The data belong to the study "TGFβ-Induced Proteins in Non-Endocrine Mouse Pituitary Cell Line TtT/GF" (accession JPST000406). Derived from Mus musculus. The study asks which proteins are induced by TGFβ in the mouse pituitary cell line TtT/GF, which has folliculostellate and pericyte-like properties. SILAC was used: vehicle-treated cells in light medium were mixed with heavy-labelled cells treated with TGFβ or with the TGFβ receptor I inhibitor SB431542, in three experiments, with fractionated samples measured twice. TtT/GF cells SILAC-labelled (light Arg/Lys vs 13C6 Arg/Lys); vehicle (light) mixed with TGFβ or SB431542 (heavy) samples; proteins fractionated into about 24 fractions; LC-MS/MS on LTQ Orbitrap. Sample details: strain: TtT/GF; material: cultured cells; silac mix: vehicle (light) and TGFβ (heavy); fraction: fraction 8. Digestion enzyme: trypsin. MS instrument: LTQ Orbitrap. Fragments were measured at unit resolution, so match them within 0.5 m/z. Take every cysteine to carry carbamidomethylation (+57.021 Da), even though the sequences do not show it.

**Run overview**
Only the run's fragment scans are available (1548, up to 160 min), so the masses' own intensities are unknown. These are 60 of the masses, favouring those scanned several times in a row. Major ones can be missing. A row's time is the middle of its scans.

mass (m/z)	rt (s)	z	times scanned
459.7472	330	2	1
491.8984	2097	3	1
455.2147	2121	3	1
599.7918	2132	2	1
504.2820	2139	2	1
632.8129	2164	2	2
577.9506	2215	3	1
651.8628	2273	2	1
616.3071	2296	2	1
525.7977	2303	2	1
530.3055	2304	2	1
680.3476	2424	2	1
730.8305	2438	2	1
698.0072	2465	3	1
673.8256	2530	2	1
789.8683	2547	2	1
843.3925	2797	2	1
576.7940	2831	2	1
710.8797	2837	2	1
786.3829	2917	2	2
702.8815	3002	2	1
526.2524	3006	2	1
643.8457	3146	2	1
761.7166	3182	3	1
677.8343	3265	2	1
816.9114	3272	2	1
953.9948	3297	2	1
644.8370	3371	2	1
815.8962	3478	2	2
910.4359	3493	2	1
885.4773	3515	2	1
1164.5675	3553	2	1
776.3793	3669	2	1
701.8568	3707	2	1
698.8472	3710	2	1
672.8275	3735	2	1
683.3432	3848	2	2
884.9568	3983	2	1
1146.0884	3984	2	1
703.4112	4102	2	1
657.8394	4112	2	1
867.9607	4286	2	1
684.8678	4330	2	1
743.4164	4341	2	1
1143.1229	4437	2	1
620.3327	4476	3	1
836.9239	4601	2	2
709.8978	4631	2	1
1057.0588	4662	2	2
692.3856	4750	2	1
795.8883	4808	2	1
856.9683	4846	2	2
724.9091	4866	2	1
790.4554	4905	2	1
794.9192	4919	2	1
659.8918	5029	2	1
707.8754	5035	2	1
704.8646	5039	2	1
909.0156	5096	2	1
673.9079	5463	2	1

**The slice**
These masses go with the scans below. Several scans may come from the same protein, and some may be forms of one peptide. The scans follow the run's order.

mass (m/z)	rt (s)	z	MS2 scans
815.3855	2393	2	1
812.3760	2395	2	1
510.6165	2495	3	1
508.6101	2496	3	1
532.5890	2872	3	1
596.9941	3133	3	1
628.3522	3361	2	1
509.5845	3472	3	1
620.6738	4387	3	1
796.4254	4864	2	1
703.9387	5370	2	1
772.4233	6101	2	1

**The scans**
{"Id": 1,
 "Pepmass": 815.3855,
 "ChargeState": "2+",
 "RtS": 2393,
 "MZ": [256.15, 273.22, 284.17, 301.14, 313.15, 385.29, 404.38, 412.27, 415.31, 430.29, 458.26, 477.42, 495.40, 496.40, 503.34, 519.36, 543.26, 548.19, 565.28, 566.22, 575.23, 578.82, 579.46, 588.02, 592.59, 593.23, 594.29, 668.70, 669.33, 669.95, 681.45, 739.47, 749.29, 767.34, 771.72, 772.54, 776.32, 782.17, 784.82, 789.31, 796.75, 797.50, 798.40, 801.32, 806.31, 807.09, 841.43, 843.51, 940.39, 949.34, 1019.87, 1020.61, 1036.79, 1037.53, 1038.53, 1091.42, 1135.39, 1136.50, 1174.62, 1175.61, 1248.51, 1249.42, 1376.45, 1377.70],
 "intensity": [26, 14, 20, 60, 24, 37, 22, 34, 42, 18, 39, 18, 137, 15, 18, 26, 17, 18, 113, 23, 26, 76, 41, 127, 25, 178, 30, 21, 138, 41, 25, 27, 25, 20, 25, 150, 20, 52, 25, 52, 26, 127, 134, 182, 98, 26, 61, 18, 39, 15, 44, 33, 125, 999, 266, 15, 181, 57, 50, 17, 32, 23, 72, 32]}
Candidate: YEYHPVCADLQTK(+6)
Probability correct: 0.99
From: MICOS complex subunit Mic19 (Chchd3, Q9CRB9)
Marked peaks: 495.40 (y4), 496.40 (y4 iso1), 519.36 (y9++), 565.28 (a4), 575.23 (b4-H2O), 588.02 (y10++), 593.23 (b4), 594.29 (b4 iso1), 669.33 (y11++), 681.45 (y6), 789.31 (b6), 806.31 (precursor-H2O++), 841.43 (y7), 940.39 (y8), 949.34 (b7), 1037.53 (y9), 1038.53 (y9 iso1), 1135.39 (b9), 1136.50 (b9 iso1), 1174.62 (y10), 1175.61 (y10 iso1), 1248.51 (b10), 1249.42 (b10 iso1), 1376.45 (b11)

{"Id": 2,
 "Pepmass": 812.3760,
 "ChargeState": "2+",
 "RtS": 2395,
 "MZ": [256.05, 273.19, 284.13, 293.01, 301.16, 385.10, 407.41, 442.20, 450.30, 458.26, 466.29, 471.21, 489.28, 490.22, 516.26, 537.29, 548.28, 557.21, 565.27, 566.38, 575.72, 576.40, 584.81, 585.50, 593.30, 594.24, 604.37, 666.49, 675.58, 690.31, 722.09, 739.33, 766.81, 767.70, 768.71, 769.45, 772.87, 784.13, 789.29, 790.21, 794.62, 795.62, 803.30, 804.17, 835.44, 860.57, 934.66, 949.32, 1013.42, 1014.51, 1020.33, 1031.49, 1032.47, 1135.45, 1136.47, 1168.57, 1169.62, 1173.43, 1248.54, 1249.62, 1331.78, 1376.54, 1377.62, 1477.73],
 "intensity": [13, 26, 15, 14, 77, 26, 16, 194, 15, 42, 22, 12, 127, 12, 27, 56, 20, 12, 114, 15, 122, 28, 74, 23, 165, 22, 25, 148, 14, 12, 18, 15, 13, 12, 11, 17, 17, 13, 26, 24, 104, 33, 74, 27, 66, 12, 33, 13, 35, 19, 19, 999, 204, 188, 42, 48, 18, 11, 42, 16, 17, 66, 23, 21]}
Compared with scan 1, this peptide measures about 6.02 Da lighter. Recurring here: scan 1's b4, b6, b9, b10 and b11. Shifted by that mass, divided by the ion's charge: scan 1's y4 to 489.28, y7 to 835.44, y9 to 1031.49, y9++ to 516.26, y10 to 1168.57.
Candidate: YEYHPVCADLQTK
Probability correct: 0.99
From: MICOS complex subunit Mic19 (Chchd3, Q9CRB9)
Marked peaks: 489.28 (y4), 490.22 (y4 iso1), 516.26 (y9++), 565.27 (a4), 575.72 (y10-H2O++), 584.81 (y10++), 593.30 (b4), 594.24 (b4 iso1), 604.37 (y5), 666.49 (y11++), 789.29 (b6), 803.30 (precursor-H2O++), 835.44 (y7), 1013.42 (y9-H2O), 1031.49 (y9), 1032.47 (y9 iso1), 1135.45 (b9), 1136.47 (b9 iso1), 1168.57 (y10), 1169.62 (y10 iso1), 1248.54 (b10), 1249.62 (b10 iso1), 1376.54 (b11), 1377.62 (b11 iso1), 1477.73 (b12)

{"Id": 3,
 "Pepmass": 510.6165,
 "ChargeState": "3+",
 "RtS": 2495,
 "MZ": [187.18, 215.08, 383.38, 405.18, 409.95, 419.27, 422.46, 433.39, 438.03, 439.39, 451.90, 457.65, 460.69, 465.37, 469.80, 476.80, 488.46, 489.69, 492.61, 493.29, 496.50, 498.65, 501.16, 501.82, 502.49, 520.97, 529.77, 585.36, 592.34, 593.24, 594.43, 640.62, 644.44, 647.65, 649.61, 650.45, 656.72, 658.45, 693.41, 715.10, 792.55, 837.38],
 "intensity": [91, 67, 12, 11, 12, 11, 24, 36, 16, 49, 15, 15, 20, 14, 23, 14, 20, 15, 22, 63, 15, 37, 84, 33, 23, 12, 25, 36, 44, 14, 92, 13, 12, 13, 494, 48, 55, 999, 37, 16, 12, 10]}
Candidate: TLQEEHVTVAQLR(+6)
Probability correct: 0.99
From: Plectin (Plec, Q9QXS1)
Marked peaks: 187.18 (a2), 215.08 (b2), 460.69 (b8-H2O++), 469.80 (b8++), 493.29 (y4), 529.77 (y9++), 585.36 (y10-H2O++), 592.34 (y5), 593.24 (y5 iso1), 594.43 (y10++), 649.61 (y11-H2O++), 658.45 (y11++), 693.41 (y6), 837.38 (b7)

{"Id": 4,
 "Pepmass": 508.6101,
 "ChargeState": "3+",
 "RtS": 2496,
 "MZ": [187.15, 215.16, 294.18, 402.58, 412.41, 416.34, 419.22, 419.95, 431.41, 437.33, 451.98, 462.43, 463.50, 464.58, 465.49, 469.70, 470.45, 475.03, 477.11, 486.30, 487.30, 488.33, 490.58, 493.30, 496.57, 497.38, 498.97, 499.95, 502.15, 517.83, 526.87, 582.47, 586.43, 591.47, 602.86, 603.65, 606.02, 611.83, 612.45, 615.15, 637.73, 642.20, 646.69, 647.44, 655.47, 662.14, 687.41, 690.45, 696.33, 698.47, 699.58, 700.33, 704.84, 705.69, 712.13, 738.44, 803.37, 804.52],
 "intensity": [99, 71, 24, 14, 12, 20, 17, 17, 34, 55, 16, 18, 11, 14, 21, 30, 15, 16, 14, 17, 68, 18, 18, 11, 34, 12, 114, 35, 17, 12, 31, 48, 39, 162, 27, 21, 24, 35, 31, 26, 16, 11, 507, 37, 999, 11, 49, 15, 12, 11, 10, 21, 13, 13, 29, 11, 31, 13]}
Relative to scan 3, this peptide measures about 6.02 Da lighter. Shared peaks include scan 3's b2 and b8++. Moved by the same mass, divided by the ion's charge: that scan's y4 to 487.30, y5 to 586.43, y6 to 687.41, y9++ to 526.87, y10++ to 591.47.
Candidate: TLQEEHVTVAQLR
Probability correct: 0.99
From: Plectin (Plec, Q9QXS1)
Marked peaks: 187.15 (a2), 215.16 (b2), 469.70 (b8++), 487.30 (y4), 488.33 (y4 iso1), 526.87 (y9++), 586.43 (y5), 591.47 (y10++), 655.47 (y11++), 687.41 (y6), 712.13 (y12++)

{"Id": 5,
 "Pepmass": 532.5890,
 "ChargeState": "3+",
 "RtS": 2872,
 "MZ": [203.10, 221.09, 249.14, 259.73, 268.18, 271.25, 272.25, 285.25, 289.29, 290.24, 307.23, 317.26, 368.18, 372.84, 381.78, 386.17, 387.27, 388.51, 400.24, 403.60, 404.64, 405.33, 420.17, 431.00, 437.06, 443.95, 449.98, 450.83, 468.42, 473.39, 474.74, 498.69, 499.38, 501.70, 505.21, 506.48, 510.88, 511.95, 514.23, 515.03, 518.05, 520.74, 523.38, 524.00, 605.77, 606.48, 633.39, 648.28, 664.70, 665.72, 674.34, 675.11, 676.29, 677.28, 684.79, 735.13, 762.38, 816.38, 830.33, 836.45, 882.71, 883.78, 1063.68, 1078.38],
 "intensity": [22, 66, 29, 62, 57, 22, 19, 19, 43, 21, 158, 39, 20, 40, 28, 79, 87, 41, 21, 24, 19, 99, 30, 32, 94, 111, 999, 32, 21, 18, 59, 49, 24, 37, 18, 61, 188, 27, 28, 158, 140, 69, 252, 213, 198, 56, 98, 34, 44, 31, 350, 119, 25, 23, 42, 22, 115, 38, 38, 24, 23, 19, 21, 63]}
Candidate: TFHFDSVEDIHSR(+6)
Probability correct: 0.99
From: Leukocyte elastase inhibitor A (Serpinb1a, Q9D154)
Marked peaks: 203.10 (y3++), 221.09 (a2), 249.14 (b2), 259.73 (y4++), 268.18 (y2), 381.78 (y6++), 386.17 (b3), 387.27 (y3-H2O), 405.33 (y3), 443.95 (b11+++ or y11-H2O+++), 449.98 (y11+++), 474.74 (y8++), 523.38 (y9-H2O++), 605.77 (y10++), 633.39 (y5), 648.28 (b5), 674.34 (y11++), 762.38 (y6), 816.38 (b7-H2O), 1078.38 (b9)

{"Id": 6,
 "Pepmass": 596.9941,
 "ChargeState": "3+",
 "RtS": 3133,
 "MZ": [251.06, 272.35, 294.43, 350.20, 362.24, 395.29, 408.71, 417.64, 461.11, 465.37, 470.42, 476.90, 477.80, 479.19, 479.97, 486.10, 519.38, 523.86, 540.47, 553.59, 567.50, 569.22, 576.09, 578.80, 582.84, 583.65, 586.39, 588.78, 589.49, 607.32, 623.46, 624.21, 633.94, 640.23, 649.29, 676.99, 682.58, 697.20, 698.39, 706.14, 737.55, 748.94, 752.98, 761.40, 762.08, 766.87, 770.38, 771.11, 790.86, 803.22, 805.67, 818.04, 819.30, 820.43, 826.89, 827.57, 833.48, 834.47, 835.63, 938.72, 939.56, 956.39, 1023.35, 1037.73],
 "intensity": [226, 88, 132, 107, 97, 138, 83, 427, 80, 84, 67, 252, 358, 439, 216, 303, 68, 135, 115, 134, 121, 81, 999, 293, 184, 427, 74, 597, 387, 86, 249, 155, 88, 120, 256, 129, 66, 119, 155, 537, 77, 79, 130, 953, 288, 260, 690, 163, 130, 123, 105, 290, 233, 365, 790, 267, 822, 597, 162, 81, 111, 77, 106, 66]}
Candidate: HLEINPDHPIVETLR(+6)
Probability correct: 0.99
From: Heat shock protein HSP 90-beta (Hsp90ab1, P11499)
Marked peaks: 251.06 (b2), 395.29 (y3), 417.64 (y7++), 479.19 (b8++), 486.10 (y8++), 583.65 (b10++), 607.32 (b5), 623.46 (y5), 649.29 (y11++), 770.38 (y13++), 819.30 (b7), 826.89 (y14++), 833.48 (y7), 956.39 (b8)

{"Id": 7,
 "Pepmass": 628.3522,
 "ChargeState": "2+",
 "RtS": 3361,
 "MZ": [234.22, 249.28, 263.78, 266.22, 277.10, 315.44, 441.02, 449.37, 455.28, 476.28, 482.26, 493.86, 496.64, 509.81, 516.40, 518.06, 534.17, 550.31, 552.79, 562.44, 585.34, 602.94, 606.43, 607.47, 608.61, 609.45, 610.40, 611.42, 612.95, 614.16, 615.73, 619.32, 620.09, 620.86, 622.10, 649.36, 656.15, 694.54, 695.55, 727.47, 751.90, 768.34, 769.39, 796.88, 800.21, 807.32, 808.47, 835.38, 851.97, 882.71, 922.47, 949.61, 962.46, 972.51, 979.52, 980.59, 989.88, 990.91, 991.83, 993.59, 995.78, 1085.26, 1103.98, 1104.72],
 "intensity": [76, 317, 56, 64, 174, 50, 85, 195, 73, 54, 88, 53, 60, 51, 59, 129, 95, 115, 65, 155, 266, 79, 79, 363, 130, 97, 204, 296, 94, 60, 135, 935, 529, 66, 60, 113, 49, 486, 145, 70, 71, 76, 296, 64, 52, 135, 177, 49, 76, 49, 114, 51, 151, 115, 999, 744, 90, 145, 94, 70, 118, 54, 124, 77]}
Candidate: YLGDLSGGQVLK(+6)
Probability correct: 0.99
From: Heme oxygenase 1 (Hmox1, P14901)
Marked peaks: 249.28 (a2), 266.22 (y2), 277.10 (b2), 449.37 (b4), 550.31 (y5), 562.44 (b5), 607.47 (y6), 608.61 (y6 iso1), 619.32 (precursor-H2O++), 649.36 (b6), 694.54 (y7), 695.55 (y7 iso1), 922.47 (y9), 972.51 (b10-H2O), 979.52 (y10), 980.59 (y10 iso1)

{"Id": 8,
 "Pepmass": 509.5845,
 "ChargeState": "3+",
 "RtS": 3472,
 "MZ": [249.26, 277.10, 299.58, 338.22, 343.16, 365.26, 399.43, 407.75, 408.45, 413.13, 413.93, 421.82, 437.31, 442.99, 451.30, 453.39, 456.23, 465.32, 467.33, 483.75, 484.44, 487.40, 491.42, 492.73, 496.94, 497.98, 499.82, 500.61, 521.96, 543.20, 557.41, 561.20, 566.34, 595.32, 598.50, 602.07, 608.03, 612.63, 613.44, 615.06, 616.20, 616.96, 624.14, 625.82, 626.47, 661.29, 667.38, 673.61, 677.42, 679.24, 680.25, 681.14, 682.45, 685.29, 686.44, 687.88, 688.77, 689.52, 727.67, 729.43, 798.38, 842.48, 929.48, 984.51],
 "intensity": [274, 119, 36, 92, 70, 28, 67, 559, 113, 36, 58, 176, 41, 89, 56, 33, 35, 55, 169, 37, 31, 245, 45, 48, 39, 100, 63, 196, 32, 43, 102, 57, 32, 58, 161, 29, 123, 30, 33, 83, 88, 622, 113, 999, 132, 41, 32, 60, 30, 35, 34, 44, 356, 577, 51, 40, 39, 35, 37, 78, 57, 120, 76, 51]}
Candidate: YLEHWLSMEGQK(+6)
Probability correct: 0.99
From: Phosphoenolpyruvate carboxykinase [GTP], mitochondrial (Pck2, Q8BH04)
Marked peaks: 249.26 (a2), 277.10 (b2), 338.22 (y3), 343.16 (y6++), 365.26 (b5++), 421.82 (b6++), 465.32 (b7++), 467.33 (y4), 543.20 (b4), 595.32 (b9++), 598.50 (y5), 615.06 (b10-H2O++), 616.96 (y10-H2O++), 624.14 (b10++), 625.82 (y10++), 667.38 (y6-H2O), 682.45 (y11++), 685.29 (y6), 686.44 (y6 iso1), 687.88 (b11++), 729.43 (b5), 798.38 (y7), 842.48 (b6), 929.48 (b7), 984.51 (y8)

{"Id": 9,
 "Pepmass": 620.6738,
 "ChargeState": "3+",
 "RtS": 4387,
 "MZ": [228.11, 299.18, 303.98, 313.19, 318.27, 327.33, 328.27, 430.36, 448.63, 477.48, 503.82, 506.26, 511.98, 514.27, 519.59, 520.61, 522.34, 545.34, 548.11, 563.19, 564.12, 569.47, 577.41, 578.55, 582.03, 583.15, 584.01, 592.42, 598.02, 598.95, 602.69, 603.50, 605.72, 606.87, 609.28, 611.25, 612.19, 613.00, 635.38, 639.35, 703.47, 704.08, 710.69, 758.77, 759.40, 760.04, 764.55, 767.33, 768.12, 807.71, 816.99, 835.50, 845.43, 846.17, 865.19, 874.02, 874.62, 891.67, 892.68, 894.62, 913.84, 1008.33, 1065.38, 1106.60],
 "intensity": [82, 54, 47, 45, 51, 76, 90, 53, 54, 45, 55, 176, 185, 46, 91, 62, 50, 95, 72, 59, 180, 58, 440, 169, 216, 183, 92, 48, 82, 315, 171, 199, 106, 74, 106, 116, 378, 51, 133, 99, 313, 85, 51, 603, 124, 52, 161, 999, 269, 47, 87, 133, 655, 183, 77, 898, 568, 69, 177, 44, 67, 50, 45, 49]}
Candidate: IGGVQQDTILAEGLHFR(+6)
Probability correct: 0.99
From: Prohibitin-2 (Phb2, O35129)
Marked peaks: 228.11 (b3), 318.27 (y5++), 327.33 (b4), 328.27 (y2), 545.34 (y14+++), 564.12 (y15+++), 582.03 (y10++), 635.38 (y5), 639.35 (y11++), 703.47 (y12++), 764.55 (y6), 767.33 (y13++ or b15++), 816.99 (y14++), 835.50 (y7), 845.43 (y15++), 874.02 (y16++)

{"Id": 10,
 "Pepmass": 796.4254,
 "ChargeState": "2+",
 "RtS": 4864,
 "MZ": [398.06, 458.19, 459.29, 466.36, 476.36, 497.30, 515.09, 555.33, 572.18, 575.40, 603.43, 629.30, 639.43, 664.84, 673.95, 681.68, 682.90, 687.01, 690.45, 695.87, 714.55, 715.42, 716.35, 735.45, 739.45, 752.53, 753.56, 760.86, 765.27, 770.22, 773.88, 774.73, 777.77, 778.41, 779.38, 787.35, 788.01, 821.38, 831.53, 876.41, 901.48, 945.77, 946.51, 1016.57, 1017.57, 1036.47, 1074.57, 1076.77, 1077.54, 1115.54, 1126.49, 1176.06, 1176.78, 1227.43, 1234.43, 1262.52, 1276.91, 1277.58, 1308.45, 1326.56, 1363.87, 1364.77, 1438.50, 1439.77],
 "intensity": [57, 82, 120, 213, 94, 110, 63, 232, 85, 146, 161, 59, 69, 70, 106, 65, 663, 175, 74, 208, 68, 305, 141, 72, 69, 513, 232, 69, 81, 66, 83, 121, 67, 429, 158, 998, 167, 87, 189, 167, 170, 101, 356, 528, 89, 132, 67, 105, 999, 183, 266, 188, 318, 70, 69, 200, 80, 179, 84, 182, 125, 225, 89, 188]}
Candidate: NLSTVMDDIHTVLK(+6)
Probability correct: 0.99
From: Cell division cycle and apoptosis regulator protein 1 (Ccar1, Q8CH18)
Marked peaks: 466.36 (y4), 497.30 (b5-H2O), 603.43 (y5), 629.30 (b6-NH3), 639.43 (y11++), 682.90 (y12++), 739.45 (y13++), 787.35 (precursor-H2O++), 831.53 (y7), 876.41 (b8), 946.51 (y8), 1077.54 (y9), 1126.49 (b10), 1176.78 (y10), 1277.58 (y11), 1326.56 (b12), 1364.77 (y12), 1439.77 (b13)

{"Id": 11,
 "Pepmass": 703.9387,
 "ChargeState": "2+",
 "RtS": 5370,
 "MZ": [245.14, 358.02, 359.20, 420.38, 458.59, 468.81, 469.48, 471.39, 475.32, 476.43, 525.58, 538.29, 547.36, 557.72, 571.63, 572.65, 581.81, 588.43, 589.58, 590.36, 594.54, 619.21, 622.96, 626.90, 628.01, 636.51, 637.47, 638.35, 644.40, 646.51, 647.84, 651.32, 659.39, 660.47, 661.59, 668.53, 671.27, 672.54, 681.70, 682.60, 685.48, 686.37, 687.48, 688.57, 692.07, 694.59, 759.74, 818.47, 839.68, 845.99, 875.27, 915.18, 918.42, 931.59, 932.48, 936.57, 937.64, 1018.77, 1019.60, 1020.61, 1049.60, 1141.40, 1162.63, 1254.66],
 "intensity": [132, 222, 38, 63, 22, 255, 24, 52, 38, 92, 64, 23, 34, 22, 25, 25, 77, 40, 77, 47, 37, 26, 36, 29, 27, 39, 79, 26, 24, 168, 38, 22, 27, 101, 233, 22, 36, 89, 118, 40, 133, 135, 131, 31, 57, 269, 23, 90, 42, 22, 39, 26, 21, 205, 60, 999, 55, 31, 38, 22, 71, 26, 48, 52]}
Candidate: DELLPHILPLLK(+6)
Probability correct: 0.99
From: Transportin-1 (Tnpo1, Q8BFY9)
Marked peaks: 245.14 (b2), 358.02 (b3), 359.20 (b3 iso1), 420.38 (y7++), 468.81 (y8++), 471.39 (b4), 476.43 (y4), 525.58 (y9++), 589.58 (y5), 646.51 (y11++), 685.48 (y6-NH3), 818.47 (b7), 839.68 (y7), 931.59 (b8), 932.48 (b8 iso1), 936.57 (y8), 937.64 (y8 iso1), 1254.66 (b11)

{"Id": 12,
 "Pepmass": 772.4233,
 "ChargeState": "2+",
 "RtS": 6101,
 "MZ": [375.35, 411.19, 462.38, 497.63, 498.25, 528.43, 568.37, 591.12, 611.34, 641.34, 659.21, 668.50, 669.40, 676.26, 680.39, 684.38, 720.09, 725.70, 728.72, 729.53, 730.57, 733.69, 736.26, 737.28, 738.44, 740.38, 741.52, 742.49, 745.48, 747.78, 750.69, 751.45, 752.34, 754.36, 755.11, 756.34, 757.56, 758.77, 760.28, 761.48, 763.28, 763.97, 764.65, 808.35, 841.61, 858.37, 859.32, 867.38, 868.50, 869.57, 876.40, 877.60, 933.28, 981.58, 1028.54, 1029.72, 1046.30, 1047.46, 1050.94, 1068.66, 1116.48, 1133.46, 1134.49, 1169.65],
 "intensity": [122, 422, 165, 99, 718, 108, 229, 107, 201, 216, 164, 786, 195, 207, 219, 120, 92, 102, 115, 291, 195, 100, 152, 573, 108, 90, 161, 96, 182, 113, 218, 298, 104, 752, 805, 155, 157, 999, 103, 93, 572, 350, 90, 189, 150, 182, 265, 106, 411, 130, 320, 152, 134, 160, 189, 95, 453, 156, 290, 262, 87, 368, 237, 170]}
Candidate: NFLTSLVTGLSTER(+6)
Probability correct: 0.99
From: E3 ubiquitin-protein ligase listerin (Ltn1, Q6A009)
Marked peaks: 375.35 (b3), 411.19 (y3), 498.25 (y4), 611.34 (y5), 659.21 (b6-NH3), 668.50 (y6), 669.40 (y6 iso1), 676.26 (b6), 763.28 (precursor-H2O++), 858.37 (b8-H2O), 868.50 (y8), 869.57 (y8 iso1), 876.40 (b8), 933.28 (b9), 981.58 (y9), 1028.54 (b10-H2O), 1029.72 (b10-H2O iso1), 1068.66 (y10), 1116.48 (b11-NH3), 1133.46 (b11), 1134.49 (b11 iso1), 1169.65 (y11)

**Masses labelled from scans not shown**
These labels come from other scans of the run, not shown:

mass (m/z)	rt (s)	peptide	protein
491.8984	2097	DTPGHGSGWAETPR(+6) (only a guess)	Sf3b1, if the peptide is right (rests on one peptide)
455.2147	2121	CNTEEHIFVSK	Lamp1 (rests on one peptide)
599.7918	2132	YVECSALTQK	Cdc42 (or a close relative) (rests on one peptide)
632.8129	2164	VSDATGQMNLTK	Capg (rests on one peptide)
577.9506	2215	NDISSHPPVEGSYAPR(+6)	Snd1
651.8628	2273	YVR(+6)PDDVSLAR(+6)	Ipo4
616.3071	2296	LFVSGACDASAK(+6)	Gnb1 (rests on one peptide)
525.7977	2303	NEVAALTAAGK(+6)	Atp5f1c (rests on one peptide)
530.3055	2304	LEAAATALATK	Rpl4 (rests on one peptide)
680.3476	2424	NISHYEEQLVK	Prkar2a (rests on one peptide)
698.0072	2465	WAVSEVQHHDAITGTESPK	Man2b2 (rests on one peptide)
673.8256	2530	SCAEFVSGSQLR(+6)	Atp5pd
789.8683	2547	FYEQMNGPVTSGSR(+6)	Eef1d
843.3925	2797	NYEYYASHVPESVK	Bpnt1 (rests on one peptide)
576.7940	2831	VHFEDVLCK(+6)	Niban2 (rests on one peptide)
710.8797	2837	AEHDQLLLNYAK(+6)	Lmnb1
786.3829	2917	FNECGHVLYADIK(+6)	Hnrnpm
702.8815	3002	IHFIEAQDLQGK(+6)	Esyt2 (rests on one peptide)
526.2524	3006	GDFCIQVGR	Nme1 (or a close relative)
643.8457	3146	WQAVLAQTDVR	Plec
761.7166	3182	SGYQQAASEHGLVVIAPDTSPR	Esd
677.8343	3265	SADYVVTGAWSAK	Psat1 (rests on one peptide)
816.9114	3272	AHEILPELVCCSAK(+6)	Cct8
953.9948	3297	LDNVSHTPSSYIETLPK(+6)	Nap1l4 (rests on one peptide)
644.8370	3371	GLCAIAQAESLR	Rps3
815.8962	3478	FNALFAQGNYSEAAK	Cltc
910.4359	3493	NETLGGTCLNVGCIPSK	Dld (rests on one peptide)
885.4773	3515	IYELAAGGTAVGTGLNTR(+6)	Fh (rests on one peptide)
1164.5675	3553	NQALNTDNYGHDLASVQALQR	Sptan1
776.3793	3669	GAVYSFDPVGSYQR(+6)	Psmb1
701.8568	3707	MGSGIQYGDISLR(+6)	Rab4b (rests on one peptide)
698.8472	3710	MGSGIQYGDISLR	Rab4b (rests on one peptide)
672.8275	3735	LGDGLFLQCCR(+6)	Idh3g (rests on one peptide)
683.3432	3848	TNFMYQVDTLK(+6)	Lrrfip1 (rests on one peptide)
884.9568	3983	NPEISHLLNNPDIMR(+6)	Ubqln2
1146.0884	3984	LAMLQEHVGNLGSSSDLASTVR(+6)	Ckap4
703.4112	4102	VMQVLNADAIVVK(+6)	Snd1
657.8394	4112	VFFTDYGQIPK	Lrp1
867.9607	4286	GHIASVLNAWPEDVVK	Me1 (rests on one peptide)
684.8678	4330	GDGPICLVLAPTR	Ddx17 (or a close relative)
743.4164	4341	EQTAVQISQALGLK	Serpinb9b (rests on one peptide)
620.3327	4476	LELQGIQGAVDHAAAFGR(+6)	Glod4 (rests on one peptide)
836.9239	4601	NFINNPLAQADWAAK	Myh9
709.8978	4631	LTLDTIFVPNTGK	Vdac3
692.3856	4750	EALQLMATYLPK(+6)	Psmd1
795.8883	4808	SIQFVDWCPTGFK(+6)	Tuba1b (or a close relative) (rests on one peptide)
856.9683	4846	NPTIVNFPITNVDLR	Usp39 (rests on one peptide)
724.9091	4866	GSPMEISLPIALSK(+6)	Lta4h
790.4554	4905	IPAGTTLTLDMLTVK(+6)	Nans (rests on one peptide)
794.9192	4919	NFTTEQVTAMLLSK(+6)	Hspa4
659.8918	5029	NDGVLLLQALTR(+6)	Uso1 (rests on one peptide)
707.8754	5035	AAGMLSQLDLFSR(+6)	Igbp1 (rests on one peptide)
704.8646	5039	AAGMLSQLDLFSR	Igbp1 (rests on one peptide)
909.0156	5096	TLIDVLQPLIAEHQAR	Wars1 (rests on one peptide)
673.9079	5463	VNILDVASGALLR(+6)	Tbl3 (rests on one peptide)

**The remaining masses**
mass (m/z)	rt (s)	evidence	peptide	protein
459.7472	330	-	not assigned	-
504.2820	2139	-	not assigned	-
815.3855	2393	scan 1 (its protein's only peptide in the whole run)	YEYHPVCADLQTK(+6)	Chchd3 (rests on one peptide)
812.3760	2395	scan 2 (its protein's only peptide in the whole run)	YEYHPVCADLQTK	Chchd3 (rests on one peptide)
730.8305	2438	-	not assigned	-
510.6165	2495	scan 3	TLQEEHVTVAQLR(+6)	Plec
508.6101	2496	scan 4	TLQEEHVTVAQLR	Plec
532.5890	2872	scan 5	TFHFDSVEDIHSR(+6)	Serpinb1a
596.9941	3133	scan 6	HLEINPDHPIVETLR(+6)	Hsp90ab1
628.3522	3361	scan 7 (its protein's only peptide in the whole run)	YLGDLSGGQVLK(+6)	Hmox1 (rests on one peptide)
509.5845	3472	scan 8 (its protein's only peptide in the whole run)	YLEHWLSMEGQK(+6)	Pck2 (rests on one peptide)
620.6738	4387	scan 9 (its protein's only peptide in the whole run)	IGGVQQDTILAEGLHFR(+6)	Phb2 (rests on one peptide)
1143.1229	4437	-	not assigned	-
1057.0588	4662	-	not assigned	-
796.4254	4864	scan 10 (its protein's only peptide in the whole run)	NLSTVMDDIHTVLK(+6)	Ccar1 (rests on one peptide)
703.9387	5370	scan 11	DELLPHILPLLK(+6)	Tnpo1
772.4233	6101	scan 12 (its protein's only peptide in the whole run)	NFLTSLVTGLSTER(+6)	Ltn1 (rests on one peptide)